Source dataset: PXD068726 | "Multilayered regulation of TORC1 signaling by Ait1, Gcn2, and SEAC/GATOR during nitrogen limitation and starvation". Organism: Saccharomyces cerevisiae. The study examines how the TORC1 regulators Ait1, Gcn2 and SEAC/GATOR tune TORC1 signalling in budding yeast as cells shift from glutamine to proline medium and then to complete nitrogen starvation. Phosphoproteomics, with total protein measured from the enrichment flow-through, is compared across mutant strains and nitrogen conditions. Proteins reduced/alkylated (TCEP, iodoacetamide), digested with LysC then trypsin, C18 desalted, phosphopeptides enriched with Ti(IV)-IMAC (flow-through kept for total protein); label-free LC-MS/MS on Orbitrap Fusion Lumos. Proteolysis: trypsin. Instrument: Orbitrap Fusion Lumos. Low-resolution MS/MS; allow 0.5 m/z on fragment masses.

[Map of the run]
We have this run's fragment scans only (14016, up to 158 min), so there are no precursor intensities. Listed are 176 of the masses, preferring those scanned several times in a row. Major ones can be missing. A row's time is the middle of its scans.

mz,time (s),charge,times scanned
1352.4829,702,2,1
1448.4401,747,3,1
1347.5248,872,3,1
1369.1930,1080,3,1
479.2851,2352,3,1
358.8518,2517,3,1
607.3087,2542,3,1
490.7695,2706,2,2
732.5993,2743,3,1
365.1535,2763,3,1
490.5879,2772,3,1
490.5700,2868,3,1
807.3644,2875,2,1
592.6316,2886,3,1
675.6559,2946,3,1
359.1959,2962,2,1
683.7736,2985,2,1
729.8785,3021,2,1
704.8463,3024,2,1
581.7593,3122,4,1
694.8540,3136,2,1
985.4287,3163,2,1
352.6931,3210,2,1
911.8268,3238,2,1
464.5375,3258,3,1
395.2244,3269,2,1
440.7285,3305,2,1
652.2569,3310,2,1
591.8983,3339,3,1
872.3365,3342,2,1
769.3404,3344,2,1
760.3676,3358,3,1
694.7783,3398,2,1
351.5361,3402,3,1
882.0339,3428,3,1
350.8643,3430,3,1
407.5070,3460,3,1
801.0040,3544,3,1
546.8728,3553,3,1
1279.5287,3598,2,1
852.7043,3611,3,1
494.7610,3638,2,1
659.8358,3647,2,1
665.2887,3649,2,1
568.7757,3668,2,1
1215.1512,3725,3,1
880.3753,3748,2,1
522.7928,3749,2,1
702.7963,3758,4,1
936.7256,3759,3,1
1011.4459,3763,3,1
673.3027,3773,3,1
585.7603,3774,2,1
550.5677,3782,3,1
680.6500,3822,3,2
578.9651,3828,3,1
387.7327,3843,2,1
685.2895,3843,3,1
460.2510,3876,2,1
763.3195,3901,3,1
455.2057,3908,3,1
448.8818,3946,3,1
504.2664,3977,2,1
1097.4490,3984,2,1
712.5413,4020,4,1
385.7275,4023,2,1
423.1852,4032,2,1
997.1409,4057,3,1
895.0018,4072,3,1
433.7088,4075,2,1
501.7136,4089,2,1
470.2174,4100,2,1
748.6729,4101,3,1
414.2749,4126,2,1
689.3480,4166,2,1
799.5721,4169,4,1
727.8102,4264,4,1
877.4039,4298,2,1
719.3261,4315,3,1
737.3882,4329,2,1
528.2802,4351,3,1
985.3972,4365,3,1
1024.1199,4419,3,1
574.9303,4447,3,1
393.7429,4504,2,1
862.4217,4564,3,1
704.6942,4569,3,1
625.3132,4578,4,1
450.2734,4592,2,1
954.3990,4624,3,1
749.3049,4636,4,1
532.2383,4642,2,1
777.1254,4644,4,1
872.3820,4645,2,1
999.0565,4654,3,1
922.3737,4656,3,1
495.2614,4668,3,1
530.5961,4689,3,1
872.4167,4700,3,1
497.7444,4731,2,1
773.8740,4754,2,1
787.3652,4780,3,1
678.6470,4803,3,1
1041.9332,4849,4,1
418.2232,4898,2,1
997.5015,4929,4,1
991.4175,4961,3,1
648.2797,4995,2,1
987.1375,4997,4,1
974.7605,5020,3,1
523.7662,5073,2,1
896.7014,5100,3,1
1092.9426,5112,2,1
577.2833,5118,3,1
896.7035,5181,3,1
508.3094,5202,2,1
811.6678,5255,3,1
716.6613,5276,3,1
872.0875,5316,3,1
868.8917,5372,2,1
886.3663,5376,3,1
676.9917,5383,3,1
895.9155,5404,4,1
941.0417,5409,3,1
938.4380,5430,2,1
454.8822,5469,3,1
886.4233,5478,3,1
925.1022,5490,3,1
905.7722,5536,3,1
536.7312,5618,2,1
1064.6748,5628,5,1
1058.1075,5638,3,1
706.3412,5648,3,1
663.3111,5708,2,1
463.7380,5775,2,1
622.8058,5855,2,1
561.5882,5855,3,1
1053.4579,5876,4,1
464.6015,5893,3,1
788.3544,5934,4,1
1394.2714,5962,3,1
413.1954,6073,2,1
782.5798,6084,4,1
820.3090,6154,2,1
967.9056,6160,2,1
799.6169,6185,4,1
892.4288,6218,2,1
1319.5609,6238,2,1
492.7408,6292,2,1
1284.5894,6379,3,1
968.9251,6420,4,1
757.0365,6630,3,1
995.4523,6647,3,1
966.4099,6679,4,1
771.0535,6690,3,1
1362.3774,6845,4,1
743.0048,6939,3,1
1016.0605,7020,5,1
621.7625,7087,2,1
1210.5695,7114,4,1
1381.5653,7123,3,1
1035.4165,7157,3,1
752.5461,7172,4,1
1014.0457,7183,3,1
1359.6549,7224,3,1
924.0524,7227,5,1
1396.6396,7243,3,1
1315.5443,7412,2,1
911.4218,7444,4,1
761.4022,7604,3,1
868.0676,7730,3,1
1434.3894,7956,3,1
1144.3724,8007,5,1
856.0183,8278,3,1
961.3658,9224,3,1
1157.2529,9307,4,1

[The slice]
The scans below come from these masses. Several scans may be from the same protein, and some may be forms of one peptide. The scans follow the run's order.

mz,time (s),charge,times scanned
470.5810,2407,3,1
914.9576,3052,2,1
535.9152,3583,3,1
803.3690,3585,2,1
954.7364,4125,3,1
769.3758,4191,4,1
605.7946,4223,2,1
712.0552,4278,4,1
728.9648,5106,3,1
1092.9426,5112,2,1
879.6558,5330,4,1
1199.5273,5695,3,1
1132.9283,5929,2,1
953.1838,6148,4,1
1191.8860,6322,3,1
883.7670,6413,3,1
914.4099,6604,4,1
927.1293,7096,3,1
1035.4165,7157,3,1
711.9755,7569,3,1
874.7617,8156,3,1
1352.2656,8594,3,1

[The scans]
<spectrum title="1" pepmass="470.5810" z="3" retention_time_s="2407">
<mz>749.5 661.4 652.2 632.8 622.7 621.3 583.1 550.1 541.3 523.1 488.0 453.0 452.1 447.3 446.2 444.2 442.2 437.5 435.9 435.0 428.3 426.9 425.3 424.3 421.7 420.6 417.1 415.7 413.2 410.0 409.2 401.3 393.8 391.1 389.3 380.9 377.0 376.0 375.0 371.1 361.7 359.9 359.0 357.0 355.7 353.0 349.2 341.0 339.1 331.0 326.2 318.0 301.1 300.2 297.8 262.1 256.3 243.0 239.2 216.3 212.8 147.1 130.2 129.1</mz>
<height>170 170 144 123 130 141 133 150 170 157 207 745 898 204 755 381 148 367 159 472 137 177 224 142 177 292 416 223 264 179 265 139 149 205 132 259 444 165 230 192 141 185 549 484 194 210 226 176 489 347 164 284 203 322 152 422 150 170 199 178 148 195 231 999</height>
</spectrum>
Identified fragments: 147.1 (y1 +K), 262.1 (y2 +D), 349.2 (y3 +S), 446.2 (y4 +P), 661.4 (y6 +SK), 331.0 (y6++), 621.3 (b5), 239.2 (b2-NH3), 339.1 (b3-H3PO4), 326.2 (b6-H3PO4++), 409.2 (a3), 129.1 (y1-H2O or b2++), 447.3 (y4 13C)
Match: VRT(+79.97)LAQSKPSDK 75% or VRTLAQS(+79.97)KPSDK 20%
The site of the modification is ambiguous.

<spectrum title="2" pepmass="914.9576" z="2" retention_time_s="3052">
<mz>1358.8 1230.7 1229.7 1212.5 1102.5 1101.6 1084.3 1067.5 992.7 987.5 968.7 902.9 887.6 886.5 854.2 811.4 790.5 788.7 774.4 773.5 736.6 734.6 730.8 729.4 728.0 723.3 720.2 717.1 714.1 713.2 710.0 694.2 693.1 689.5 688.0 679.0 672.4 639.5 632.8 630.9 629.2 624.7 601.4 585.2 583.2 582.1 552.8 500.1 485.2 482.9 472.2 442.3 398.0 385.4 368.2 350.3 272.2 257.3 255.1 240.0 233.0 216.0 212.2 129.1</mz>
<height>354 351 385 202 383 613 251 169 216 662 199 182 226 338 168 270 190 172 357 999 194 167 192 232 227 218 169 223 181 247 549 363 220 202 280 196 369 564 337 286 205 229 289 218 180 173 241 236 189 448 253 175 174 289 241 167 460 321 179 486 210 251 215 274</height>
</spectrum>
Identified fragments: 272.2 (y2 +PR), 601.4 (y5 +TNN), 672.4 (y6 +A), 773.5 (y7 +T), 886.5 (y8 +I), 987.5 (y9 +T), 1101.6 (y10 +N), 1229.7 (y11 +Q), 216.0 (b2 +SQ), 472.2 (b4 +QQ), 368.2 (y3-H2O), 734.6 (y13-H2O++), 774.4 (y7 13C), 887.6 (y8 13C), 1102.5 (y10 13C), 1230.7 (y11 13C)
Match: SQQQQQNTITATNNPR 99%

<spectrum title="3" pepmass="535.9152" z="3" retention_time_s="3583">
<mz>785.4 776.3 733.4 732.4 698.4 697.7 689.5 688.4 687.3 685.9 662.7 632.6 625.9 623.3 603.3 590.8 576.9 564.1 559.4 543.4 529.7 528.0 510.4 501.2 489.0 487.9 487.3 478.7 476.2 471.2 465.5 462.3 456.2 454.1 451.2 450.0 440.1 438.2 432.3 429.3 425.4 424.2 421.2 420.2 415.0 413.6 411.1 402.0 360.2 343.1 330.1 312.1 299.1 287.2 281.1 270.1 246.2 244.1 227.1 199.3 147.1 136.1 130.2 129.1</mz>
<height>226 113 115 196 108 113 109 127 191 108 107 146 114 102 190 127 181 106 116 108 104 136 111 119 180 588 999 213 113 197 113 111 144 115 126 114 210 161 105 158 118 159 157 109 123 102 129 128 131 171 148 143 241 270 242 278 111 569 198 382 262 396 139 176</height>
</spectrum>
Identified fragments: 147.1 (y1 +K), 246.2 (y2 +V), 360.2 (y3 +N), 603.3 (y5 +NE), 732.4 (y6 +E), 625.9 (y10++), 227.1 (b2 +II), 559.4 (b9++), 129.1 (y1-H2O), 471.2 (y4-H2O), 510.4 (b9-H3PO4++), 199.3 (a2), 733.4 (y6 13C)
Match: IIEHS(+79.97)DVENENVK 99%

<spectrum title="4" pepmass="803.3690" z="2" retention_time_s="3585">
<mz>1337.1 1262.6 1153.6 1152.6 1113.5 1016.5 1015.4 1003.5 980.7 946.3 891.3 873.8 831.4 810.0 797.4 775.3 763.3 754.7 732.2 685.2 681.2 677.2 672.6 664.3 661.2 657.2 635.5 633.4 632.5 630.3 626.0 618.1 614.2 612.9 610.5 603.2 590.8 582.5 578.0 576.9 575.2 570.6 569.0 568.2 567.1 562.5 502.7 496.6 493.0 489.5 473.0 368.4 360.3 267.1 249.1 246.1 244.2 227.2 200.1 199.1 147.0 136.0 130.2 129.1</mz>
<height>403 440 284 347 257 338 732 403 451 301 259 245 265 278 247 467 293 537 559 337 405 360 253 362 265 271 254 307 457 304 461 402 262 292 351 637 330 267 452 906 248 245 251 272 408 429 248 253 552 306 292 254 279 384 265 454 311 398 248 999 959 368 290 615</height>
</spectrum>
The same neutral mass as scan 3, in a different charge state and at about the same time. The peaks in common include scan 3's b2, y1, y2, y3, y5, y6 and y10++.
Identified fragments: 147.0 (y1 +K), 246.1 (y2 +V), 360.3 (y3 +N), 603.2 (y5 +NE), 732.2 (y6 +E), 831.4 (y7 +V), 946.3 (y8 +D), 1113.5 (y9 +S(+79.97)), 626.0 (y10++ +H), 227.2 (b2 +II), 493.0 (b4 +EH), 775.3 (b6 +S(+79.97)D), 1003.5 (b8 +VE), 129.1 (y1-H2O), 1015.4 (y9-H3PO4), 1152.6 (y10-H3PO4), 576.9 (y10-H3PO4++), 677.2 (b6-H3PO4), 1262.6 (b11-H3PO4), 199.1 (a2), 754.7 (p-H3PO4++), 1016.5 (y9-H3PO4 13C), 1153.6 (y10-H3PO4 13C)
Match: IIEHS(+79.97)DVENENVK 99%

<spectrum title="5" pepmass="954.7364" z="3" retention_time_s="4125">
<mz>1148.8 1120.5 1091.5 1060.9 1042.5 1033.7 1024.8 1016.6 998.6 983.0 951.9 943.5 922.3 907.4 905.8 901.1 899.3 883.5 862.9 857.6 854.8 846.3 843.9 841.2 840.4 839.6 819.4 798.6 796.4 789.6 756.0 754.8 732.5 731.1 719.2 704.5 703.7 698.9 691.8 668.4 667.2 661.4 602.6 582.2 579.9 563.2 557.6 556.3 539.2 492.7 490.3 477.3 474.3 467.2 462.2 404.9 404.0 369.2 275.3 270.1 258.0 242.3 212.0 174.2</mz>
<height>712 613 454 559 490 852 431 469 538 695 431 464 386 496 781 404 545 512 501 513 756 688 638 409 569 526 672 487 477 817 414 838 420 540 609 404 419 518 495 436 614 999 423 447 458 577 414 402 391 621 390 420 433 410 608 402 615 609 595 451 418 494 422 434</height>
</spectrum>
Identified fragments: no ion series assigned
Match: not identified

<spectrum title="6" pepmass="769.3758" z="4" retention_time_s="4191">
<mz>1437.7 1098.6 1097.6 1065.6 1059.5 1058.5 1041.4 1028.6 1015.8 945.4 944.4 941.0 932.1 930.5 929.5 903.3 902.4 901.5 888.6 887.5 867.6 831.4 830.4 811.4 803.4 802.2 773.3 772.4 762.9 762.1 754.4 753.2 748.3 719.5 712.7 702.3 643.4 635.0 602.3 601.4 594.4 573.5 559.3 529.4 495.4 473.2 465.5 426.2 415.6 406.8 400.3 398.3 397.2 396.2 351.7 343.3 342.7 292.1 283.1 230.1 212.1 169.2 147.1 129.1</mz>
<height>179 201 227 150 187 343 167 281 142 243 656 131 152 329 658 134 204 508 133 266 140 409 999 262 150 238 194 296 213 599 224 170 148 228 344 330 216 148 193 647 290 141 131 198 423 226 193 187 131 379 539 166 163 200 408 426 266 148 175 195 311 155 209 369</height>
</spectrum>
Identified fragments: 147.1 (y1 +K), 343.3 (y3 +PV), 400.3 (y4 +G), 529.4 (y5 +E), 643.4 (y6 +N), 772.4 (y7 +E), 887.5 (y8 +D), 944.4 (y9 +G), 1058.5 (y10 +N), 473.2 (b4), 601.4 (b5 +Q), 702.3 (b6 +T), 351.7 (b6++), 830.4 (b7 +Q), 929.5 (b8 +V), 465.5 (b8++), 1028.6 (b9 +V), 754.4 (y7-H2O), 1041.4 (y10-NH3), 1097.6 (b10-H3PO4), 712.7 (b13-H3PO4++), 762.1 (b14-H3PO4++), 867.6 (b16-H3PO4++), 129.1 (a1 or y1-H2O), 901.5 (a8 or y25+++), 602.3 (b5 13C), 831.4 (b7 13C), 888.6 (y8 13C), 930.5 (b8 13C), 945.4 (y9 13C), 1059.5 (y10 13C), 1098.6 (b10-H3PO4 13C)
Match: RNTTQTQVVS(+79.97)PTKVPNANNGDENEGPVK 80% or RNTTQTQVVSPT(+79.97)KVPNANNGDENEGPVK 15%
The site of the modification is ambiguous.

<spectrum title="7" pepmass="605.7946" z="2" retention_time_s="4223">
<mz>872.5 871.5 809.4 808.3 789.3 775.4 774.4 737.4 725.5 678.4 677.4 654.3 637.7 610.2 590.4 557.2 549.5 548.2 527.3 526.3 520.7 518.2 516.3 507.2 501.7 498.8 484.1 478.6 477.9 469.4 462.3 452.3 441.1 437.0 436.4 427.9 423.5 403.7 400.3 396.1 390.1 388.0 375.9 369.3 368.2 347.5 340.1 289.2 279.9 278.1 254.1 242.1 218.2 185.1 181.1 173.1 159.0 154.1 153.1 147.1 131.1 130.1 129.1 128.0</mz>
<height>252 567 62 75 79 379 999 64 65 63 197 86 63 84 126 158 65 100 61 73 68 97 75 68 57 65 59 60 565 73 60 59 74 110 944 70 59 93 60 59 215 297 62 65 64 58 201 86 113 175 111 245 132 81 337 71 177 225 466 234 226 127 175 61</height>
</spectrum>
Identified fragments: 147.1 (y1 +K), 218.2 (y2 +A), 289.2 (y3 +A), 390.1 (y4 +T), 590.4 (y6 +SI), 677.4 (y7 +S), 774.4 (y8 +P), 388.0 (y8++), 871.5 (y9 +P), 436.4 (y9++), 159.0 (b2 +SA), 340.1 (b3 +T(+79.97)), 437.0 (b4 +P), 129.1 (y1-H2O), 477.9 (y10-H3PO4++), 242.1 (b3-H3PO4), 516.3 (b5-H2O), 610.2 (b7-H3PO4), 131.1 (a2), 678.4 (y7 13C), 775.4 (y8 13C), 872.5 (y9 13C)
Match: SAT(+79.97)PPSSITAAK 95%

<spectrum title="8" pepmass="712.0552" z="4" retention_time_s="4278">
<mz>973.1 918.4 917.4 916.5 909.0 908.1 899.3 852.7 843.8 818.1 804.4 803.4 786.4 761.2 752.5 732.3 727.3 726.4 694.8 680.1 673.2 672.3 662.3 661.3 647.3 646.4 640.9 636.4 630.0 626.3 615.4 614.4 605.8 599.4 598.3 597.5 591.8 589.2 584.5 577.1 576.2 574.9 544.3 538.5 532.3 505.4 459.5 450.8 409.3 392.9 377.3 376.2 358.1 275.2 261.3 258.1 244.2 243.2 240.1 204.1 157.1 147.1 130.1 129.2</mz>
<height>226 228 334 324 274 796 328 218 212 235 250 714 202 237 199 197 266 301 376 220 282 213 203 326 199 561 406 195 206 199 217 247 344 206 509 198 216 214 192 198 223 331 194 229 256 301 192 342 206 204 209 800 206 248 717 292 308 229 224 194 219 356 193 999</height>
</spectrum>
Identified fragments: 147.1 (y1 +K), 275.2 (y2 +Q), 532.3 (y4 +QE), 661.3 (y5 +E), 574.9 (y9++), 761.2 (y12++ +NEE), 818.1 (y13++ +N), 732.3 (b6), 803.4 (b7 +A), 916.5 (b8 +I), 129.2 (y1-H2O), 973.1 (y16-H3PO4++), 243.2 (b2-NH3), 614.4 (b11-H3PO4++), 786.4 (b7-NH3 or y19+++), 804.4 (b7 13C)
Match: MKDDLEAIQS(+79.97)NNEEDDEKEQEQK 99%

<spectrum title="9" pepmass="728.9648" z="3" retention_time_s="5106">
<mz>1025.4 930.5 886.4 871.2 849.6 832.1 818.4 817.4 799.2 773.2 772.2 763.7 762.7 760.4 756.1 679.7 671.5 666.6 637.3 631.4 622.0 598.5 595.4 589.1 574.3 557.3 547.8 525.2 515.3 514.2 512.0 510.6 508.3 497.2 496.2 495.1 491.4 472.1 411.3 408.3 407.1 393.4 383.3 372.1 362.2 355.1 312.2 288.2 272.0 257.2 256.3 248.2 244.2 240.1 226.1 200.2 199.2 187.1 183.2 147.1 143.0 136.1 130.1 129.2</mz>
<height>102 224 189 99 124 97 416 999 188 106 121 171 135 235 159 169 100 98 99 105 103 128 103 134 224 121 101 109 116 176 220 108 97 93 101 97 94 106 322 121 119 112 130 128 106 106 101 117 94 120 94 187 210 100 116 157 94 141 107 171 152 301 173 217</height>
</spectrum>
Identified fragments: 147.1 (y1 +K), 248.2 (y2 +T), 411.3 (y3 +Y), 574.3 (y4 +Y), 760.4 (y6 +GE), 817.4 (y7 +G), 930.5 (y8 +I), 143.0 (b2 +AA), 514.2 (b5 +QQD), 129.2 (y1-H2O), 557.3 (y4-NH3), 136.1 (immonium Y), 818.4 (y7 13C)
Match: AAQQDSS(+79.97)EDENIGGEYYTK 55% or AAQQDS(+79.97)SEDENIGGEYYTK 40%
The site of the modification is ambiguous.

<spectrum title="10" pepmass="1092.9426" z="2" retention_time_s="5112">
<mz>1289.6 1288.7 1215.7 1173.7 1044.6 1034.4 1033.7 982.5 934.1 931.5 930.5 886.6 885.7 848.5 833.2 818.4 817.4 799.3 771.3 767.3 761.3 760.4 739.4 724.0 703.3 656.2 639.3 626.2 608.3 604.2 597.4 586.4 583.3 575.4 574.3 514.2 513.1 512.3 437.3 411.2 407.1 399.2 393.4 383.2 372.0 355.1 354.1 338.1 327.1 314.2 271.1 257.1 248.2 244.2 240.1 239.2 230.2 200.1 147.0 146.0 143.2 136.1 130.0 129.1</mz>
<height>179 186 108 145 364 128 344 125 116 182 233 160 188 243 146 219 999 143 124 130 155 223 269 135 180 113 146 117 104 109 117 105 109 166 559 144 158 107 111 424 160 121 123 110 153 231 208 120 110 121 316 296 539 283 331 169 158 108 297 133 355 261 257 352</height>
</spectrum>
Identified fragments: 147.0 (y1 +K), 248.2 (y2 +T), 411.2 (y3 +Y), 574.3 (y4 +Y), 703.3 (y5 +E), 760.4 (y6 +G), 817.4 (y7 +G), 930.5 (y8 +I), 1044.6 (y9 +N), 1173.7 (y10 +E), 1288.7 (y11 +D), 143.2 (b2 +AA), 271.1 (b3 +Q), 399.2 (b4 +Q), 129.1 (y1-H2O), 230.2 (y2-H2O), 583.3 (b6-H3PO4), 799.3 (b8-H3PO4), 136.1 (immonium Y), 575.4 (y4 13C), 818.4 (y7 13C), 1289.6 (y11 13C)
Match: AAQQDS(+79.97)SEDENIGGEYYTK 50% or AAQQDSS(+79.97)EDENIGGEYYTK 45%
The site of the modification is ambiguous.

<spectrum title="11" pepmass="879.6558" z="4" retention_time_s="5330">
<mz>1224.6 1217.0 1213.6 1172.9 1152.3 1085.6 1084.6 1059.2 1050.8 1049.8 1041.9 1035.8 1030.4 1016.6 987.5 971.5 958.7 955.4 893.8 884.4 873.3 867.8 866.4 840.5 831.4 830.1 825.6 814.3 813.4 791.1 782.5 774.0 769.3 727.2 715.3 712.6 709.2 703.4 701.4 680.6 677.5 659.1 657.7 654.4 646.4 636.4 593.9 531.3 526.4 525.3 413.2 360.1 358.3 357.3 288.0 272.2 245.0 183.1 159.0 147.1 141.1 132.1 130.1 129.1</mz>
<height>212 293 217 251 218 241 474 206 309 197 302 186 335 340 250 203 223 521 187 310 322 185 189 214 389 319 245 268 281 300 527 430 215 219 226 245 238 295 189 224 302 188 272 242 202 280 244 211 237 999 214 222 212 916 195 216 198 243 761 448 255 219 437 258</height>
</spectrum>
Identified fragments: 147.1 (y1 +K), 357.3 (y3 +PI), 525.3 (y5 +PA), 654.4 (y6 +E), 769.3 (y7 +D), 884.4 (y8 +D), 955.4 (y9 +A), 1084.6 (y10 +E), 1213.6 (y11 +E), 958.7 (y17++), 1050.8 (y19++ +PS), 1172.9 (y21++ +ED), 531.3 (b5), 646.4 (b6 +D), 873.3 (b8 +QV), 987.5 (b9 +N), 1059.2 (b20++), 1152.3 (b21++ +W), 1217.0 (b22++ +E), 129.1 (y1-H2O), 130.1 (y1-NH3), 636.4 (y6-H2O), 866.4 (y8-H2O), 1030.4 (b19++ or b28+++), 159.0 (immonium W), 358.3 (y3 13C), 526.4 (y5 13C), 1085.6 (y10 13C)
Match: KSSDIDQVNNAEDPSRDTSGWEEADDEPAPIK 99%

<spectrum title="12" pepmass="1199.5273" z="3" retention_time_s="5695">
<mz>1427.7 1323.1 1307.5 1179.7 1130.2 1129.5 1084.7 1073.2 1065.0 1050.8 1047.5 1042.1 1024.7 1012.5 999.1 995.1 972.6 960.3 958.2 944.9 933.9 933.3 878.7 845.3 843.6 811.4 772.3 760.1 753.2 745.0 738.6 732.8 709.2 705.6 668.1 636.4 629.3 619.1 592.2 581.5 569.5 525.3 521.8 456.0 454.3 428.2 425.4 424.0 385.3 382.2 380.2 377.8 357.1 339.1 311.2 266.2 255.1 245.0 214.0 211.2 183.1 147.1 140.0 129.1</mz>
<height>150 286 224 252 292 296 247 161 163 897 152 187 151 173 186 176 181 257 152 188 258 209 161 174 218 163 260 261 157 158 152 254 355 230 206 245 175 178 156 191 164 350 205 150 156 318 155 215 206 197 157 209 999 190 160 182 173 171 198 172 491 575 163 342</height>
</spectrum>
Identified fragments: 147.1 (y1 +K), 357.1 (y3 +PI), 428.2 (y4 +A), 525.3 (y5 +P), 385.3 (y7++ +DE), 1084.7 (y10 +EAD), 1050.8 (y19++), 1024.7 (b27+++), 129.1 (y1-H2O), 636.4 (y6-H2O), 709.2 (b6-NH3), 1307.5 (b24-H3PO4++)
Match: KS(+79.97)SDIDQVNNAEDPSRDTSGWEEADDEPAPIK at M+1 45% or KSS(+79.97)DIDQVNNAEDPSRDTSGWEEADDEPAPIK at M+1 35%
The site of the modification is ambiguous.

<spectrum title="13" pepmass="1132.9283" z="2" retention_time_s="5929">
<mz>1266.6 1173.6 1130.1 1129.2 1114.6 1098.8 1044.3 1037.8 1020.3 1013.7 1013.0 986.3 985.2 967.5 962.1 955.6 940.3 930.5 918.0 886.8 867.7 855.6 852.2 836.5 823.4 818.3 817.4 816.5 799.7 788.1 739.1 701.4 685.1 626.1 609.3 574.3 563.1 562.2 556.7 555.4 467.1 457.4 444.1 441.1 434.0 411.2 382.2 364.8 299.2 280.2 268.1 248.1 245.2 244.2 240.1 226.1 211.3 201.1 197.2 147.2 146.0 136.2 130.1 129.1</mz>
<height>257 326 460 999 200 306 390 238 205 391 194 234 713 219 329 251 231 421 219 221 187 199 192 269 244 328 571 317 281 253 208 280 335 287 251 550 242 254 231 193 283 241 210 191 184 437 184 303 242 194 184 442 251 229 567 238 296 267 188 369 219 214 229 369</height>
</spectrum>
Identified fragments: 147.2 (y1 +K), 248.1 (y2 +T), 411.2 (y3 +Y), 574.3 (y4 +Y), 817.4 (y7 +GGE), 930.5 (y8 +I), 1044.3 (y9 +N), 1173.6 (y10 +E), 129.1 (y1-H2O), 1013.0 (y17-H3PO4++), 382.2 (b4-NH3), 136.2 (immonium Y), 818.3 (y7 13C)
Match: AAQQDS(+79.97)S(+79.97)EDENIGGEYYTK 99%

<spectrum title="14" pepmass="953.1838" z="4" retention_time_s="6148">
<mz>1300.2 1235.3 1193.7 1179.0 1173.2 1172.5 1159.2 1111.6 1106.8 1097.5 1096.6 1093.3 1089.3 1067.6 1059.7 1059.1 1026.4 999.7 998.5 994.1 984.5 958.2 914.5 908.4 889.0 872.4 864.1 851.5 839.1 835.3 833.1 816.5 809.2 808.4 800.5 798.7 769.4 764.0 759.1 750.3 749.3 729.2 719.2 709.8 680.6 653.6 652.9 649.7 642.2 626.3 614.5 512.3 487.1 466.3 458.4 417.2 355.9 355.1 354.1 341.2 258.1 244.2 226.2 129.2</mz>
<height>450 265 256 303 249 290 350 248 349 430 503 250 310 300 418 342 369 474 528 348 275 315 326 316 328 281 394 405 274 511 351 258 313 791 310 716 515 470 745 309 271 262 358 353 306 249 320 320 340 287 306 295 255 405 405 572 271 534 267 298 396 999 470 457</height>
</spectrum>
Identified fragments: 244.2 (y2 +PK), 1096.6 (y9), 512.3 (b4), 816.5 (b6 +HS(+79.97)), 466.3 (b7++ +D), 808.4 (b13++), 872.4 (b14++ +K), 1172.5 (b19++), 226.2 (y2-H2O), 769.4 (y7-H3PO4), 998.5 (y9-H3PO4), 1111.6 (y10-H3PO4), 417.2 (b7-H3PO4++), 652.9 (b11-H3PO4++), 129.2 (a1 or y1-H2O), 1097.5 (y9 13C)
Match: RIIEHS(+79.97)DVENENVKDNEELQEIDNVS(+79.97)LDEPK 90%

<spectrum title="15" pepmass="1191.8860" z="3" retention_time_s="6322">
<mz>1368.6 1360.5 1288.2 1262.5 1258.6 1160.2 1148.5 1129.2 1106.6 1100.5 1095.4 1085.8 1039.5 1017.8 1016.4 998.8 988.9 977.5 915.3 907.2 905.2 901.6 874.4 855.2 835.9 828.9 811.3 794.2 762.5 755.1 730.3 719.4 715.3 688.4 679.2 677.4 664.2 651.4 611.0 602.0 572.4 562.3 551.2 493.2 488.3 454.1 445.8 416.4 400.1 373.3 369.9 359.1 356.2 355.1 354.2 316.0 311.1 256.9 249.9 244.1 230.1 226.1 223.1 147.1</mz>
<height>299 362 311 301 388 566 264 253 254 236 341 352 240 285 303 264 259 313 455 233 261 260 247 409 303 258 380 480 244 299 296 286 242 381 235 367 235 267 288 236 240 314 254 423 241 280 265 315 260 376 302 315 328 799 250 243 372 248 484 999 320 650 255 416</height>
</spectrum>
Identified fragments: 147.1 (y1 +K), 244.1 (y2 +P), 373.3 (y3 +E), 488.3 (y4 +D), 688.4 (y6 +SL), 901.6 (y8 +NV), 1016.4 (y9 +D), 1258.6 (y11 +EI), 493.2 (b4), 874.4 (b7 +S(+79.97)DV), 1360.5 (b11), 226.1 (y2-H2O), 1368.6 (y12-H2O), 562.3 (b5-H3PO4), 677.4 (b6-H3PO4), 1148.5 (b10-H3PO4), 1262.5 (b11-H3PO4), 988.9 (b17-H3PO4++), 1288.2 (b22-H3PO4++), 730.3 (b12++ or b18+++)
Match: IIEHS(+79.97)DVENENVKDNEELQEIDNVSLDEPK 99%

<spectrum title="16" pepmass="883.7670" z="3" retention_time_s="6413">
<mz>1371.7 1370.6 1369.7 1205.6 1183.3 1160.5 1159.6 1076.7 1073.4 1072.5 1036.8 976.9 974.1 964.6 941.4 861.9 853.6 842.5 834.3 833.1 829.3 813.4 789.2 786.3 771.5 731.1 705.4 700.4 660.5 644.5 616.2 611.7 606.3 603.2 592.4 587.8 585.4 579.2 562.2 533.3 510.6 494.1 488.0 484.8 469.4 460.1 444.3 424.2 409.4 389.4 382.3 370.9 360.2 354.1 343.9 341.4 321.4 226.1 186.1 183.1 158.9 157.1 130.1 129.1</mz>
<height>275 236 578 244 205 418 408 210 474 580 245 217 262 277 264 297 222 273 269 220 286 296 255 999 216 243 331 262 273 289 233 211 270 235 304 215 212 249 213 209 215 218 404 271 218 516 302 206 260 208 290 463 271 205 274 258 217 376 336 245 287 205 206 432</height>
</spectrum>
Identified fragments: 360.2 (y3 +GQR), 1072.5 (y9), 1159.6 (y10 +S), 1369.7 (y12 +PI), 700.4 (b7), 813.4 (b8 +I), 157.1 (y1-H2O), 585.4 (y5-NH3), 1183.3 (y22-H3PO4++), 226.1 (b3-H2O), 842.5 (y7-H2O or a9), 1073.4 (y9 13C), 1370.6 (y12 13C)
Match: VSGEDVIIGKTT(+79.97)PISPDEEELGQR 75% or VSGEDVIIGKT(+79.97)TPISPDEEELGQR 10%
The site of the modification is ambiguous.

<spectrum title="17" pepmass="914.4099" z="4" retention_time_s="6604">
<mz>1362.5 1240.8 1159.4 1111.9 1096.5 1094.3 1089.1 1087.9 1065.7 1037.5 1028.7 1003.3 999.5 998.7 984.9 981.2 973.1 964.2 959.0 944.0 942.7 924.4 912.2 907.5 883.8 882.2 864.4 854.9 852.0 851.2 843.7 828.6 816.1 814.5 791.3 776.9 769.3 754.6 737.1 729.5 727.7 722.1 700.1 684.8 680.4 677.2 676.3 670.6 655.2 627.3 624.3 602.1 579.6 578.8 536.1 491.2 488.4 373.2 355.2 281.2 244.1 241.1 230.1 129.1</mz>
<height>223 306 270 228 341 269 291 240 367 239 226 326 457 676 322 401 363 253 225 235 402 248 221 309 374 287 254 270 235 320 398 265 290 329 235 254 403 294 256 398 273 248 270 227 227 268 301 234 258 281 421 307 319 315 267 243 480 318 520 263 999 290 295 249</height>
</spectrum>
Identified fragments: 244.1 (y2 +PK), 373.2 (y3 +E), 488.4 (y4 +D), 981.2 (y8), 491.2 (y8++), 1096.5 (y9 +D), 854.9 (y14++), 1003.3 (b8), 129.1 (y1-H2O), 924.4 (b16-H3PO4++), 1094.3 (b18++ or y27-H2O+++)
Match: IIEHS(+79.97)DVENENVKDNEELQEIDNVS(+79.97)LDEPK at M+1 99%

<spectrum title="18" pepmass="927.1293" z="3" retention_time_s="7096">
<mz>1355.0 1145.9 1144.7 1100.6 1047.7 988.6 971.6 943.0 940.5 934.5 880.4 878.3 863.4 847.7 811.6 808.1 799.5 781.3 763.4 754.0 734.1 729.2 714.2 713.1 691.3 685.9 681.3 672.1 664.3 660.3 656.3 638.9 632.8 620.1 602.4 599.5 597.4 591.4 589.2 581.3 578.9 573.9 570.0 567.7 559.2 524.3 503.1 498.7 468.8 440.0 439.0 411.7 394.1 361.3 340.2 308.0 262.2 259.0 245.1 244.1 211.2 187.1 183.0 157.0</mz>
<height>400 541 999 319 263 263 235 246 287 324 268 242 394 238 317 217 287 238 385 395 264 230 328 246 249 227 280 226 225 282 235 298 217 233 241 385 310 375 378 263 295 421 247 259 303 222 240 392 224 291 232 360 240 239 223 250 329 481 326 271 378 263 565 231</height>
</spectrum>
Identified fragments: 262.2 (y2 +SR), 361.3 (y3 +V), 863.4 (y8), 934.5 (y9 +A), 1047.7 (y10 +L), 524.3 (y10++), 1144.7 (y11 +P), 211.2 (b3++ +RTY), 411.7 (b6++ +S(+79.97)FS), 498.7 (b8++ +SS), 713.1 (b13++), 1100.6 (b21-H2O++), 1145.9 (y11 13C)
Match: RTYS(+79.97)FSSSVSGNAPLPLASQSSLVSR at M+1 30% or RTYSFS(+79.97)SSVSGNAPLPLASQSSLVSR at M+1 20% or RTY(+79.97)SFSSSVSGNAPLPLASQSSLVSR at M+1 15% or RT(+79.97)YSFSSSVSGNAPLPLASQSSLVSR at M+1 15%
The site of the modification is ambiguous.

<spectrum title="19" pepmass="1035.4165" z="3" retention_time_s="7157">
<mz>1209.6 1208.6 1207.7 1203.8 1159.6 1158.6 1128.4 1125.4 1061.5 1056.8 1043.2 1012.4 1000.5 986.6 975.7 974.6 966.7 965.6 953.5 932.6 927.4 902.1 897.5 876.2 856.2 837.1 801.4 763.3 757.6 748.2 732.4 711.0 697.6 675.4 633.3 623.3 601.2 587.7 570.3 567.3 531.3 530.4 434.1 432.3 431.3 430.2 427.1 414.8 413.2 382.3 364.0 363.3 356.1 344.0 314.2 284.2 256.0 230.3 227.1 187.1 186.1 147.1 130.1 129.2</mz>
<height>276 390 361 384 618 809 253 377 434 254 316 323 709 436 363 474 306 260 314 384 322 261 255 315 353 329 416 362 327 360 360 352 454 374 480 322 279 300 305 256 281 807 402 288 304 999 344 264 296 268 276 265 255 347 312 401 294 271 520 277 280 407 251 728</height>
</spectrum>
Identified fragments: 147.1 (y1 +K), 430.2 (y3 +PW), 732.4 (y6 +SSQ), 932.6 (y8 +EA), 1061.5 (y9 +E), 763.3 (y13++), 927.4 (y15++ +FT(+79.97)), 675.4 (b6), 129.2 (y1-H2O), 413.2 (y3-NH3), 230.3 (b2 or b4++), 1158.6 (y10 or y19++), 431.3 (y3 13C)
Match: TKNDDTNEEGFFT(+79.97)AS(+79.97)EPEEASSQPWK 40% or TKNDDT(+79.97)NEEGFFTAS(+79.97)EPEEASSQPWK 25% or TKNDDT(+79.97)NEEGFFT(+79.97)ASEPEEASSQPWK 10% or T(+79.97)KNDDTNEEGFFTAS(+79.97)EPEEASSQPWK 5%
The site of the modification is ambiguous.

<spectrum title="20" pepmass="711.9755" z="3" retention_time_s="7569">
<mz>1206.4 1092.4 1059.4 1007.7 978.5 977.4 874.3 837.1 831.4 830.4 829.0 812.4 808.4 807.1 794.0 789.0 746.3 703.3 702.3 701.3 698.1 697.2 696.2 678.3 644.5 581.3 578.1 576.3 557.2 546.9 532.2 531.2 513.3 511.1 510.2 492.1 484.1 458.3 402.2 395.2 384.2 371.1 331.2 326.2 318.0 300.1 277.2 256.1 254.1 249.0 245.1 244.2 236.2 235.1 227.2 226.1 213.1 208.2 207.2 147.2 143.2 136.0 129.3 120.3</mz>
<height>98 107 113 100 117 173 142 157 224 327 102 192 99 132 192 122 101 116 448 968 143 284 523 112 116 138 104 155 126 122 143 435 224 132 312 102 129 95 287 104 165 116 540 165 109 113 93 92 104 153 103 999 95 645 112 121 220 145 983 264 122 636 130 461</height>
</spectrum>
Identified fragments: 147.2 (y1 +K), 244.2 (y2 +P), 331.2 (y3 +S), 402.2 (y4 +A), 531.2 (y5 +E), 644.5 (y6 +I), 701.3 (y7 +G), 830.4 (y8 +E), 977.4 (y9 +F), 1092.4 (y10 +D), 546.9 (y10++), 235.1 (b2 +AY), 576.3 (b5 +EPD), 384.2 (y4-H2O), 812.4 (y8-H2O), 1059.4 (b10-H3PO4), 207.2 (a2), 120.3 (immonium F), 136.0 (immonium Y), 532.2 (y5 13C), 702.3 (y7 13C), 831.4 (y8 13C), 978.5 (y9 13C)
Match: AYEPDLS(+79.97)DADFEGIEASPK 99%

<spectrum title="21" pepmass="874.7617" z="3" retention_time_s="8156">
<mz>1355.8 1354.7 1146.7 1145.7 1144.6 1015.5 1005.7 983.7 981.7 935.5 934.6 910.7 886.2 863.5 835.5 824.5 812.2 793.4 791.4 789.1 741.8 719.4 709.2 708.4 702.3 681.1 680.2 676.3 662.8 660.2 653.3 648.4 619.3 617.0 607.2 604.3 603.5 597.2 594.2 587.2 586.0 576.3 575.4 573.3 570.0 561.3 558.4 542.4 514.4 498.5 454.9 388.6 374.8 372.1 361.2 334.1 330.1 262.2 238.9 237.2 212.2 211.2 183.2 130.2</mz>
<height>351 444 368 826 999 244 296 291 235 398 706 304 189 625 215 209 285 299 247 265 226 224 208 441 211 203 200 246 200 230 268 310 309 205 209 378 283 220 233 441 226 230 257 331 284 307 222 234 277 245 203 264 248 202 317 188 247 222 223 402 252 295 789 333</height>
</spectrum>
Identified fragments: 262.2 (y2 +SR), 361.2 (y3 +V), 561.3 (y5 +SL), 648.4 (y6 +S), 863.5 (y8 +SQ), 934.6 (y9 +A), 1144.6 (y11 +PL), 1354.7 (y13 +PL), 542.4 (b10++), 334.1 (b3-H2O), 586.0 (b12-H3PO4++), 237.2 (a2), 1145.7 (y11 13C), 1355.8 (y13 13C)
Match: TYSFSS(+79.97)SVSGNAPLPLASQSSLVSR 20% or TYS(+79.97)FSSSVSGNAPLPLASQSSLVSR 20% or T(+79.97)YSFSSSVSGNAPLPLASQSSLVSR 15% or TYSFSSS(+79.97)VSGNAPLPLASQSSLVSR 15%
The site of the modification is ambiguous.

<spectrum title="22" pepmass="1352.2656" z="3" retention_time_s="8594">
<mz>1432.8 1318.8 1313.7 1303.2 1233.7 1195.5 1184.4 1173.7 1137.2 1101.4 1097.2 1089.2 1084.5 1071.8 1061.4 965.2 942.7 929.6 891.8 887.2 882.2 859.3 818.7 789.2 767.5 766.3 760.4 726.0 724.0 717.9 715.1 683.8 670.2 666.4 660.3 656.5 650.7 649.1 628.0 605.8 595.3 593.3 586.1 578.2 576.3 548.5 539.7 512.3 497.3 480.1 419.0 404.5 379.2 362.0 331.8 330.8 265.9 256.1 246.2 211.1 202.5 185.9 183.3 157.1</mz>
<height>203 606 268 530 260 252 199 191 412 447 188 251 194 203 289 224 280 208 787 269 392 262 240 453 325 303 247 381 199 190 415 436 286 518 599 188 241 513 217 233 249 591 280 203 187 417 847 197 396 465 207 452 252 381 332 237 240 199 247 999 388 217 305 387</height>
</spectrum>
Identified fragments: 660.3 (y6), 330.8 (y6++), 595.3 (y11++), 1318.8 (y12 +E), 789.2 (y20+++), 1233.7 (y21++ +T), 1313.7 (y35+++), 593.3 (b5), 1432.8 (b13), 211.1 (b2-H2O), 576.3 (b5-NH3), 1061.4 (a10)
Match: DISNYDPLNGEVDGVTS(+79.97)DDEDEYIEETDALGNTIKK at M+1 25% or DISNYDPLNGEVDGVT(+79.97)SDDEDEYIEETDALGNTIKK at M+1 15% or DISNYDPLNGEVDGVTSDDEDEYIEET(+79.97)DALGNTIKK at M+1 10%
The site of the modification is ambiguous.

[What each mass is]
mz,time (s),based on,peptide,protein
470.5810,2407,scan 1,VRT(+79.97)LAQSKPSDK (site uncertain),NUP145
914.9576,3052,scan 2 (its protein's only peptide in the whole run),SQQQQQNTITATNNPR,TAF12 (rests on one peptide)
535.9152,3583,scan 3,IIEHS(+79.97)DVENENVK,UBP1
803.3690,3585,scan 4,IIEHS(+79.97)DVENENVK,UBP1
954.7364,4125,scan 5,unknown,-
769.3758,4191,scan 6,RNTTQTQVVS(+79.97)PTKVPNANNGDENEGPVK (site uncertain),SPC110
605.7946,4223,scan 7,SAT(+79.97)PPSSITAAK,CRN1
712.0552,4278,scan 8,MKDDLEAIQS(+79.97)NNEEDDEKEQEQK,UBP1
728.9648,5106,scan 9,AAQQDSS(+79.97)EDENIGGEYYTK (site uncertain),UBP1
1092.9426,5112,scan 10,AAQQDS(+79.97)SEDENIGGEYYTK (site uncertain),UBP1
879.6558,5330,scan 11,KSSDIDQVNNAEDPSRDTSGWEEADDEPAPIK,CRN1
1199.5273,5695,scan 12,KS(+79.97)SDIDQVNNAEDPSRDTSGWEEADDEPAPIK at M+1 (only a guess),"CRN1, if the peptide is right"
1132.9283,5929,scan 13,AAQQDS(+79.97)S(+79.97)EDENIGGEYYTK,UBP1
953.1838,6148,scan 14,RIIEHS(+79.97)DVENENVKDNEELQEIDNVS(+79.97)LDEPK,UBP1
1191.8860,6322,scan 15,IIEHS(+79.97)DVENENVKDNEELQEIDNVSLDEPK,UBP1
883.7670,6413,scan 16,VSGEDVIIGKTT(+79.97)PISPDEEELGQR (site uncertain),RPB2
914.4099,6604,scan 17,IIEHS(+79.97)DVENENVKDNEELQEIDNVS(+79.97)LDEPK at M+1,UBP1
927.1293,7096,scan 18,RTYS(+79.97)FSSSVSGNAPLPLASQSSLVSR at M+1 (only a guess),"NUP145, if the peptide is right"
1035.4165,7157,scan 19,TKNDDTNEEGFFT(+79.97)AS(+79.97)EPEEASSQPWK (only a guess),"RQC1, if the peptide is right"
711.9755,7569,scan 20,AYEPDLS(+79.97)DADFEGIEASPK,NUP145
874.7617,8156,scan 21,TYSFSS(+79.97)SVSGNAPLPLASQSSLVSR (only a guess),"NUP145, if the peptide is right"
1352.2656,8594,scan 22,DISNYDPLNGEVDGVTS(+79.97)DDEDEYIEETDALGNTIKK at M+1 (only a guess),"UBP1, if the peptide is right"

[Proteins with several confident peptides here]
- Scans 1 and 20: 2 peptides of Nucleoporin NUP145 (NUP145, P49687). These scans cover residues 637-648 and 673-691 of its 1317 residues. Scans 18 and 21 may belong here too.
- Scans 3, 4, 8, 9, 10, 13, 14, 15 and 17: 5 peptides of Ubiquitin carboxyl-terminal hydrolase 1 (UBP1, P25037). These scans cover residues 525-543, 613-643 and 746-768 of its 809 residues. Scan 22 may belong here too.
- Scans 7 and 11: 2 peptides of Coronin-like protein (CRN1, Q06440). These scans cover residues 483-514 and 573-584 of its 651 residues. Scan 12 may belong here too.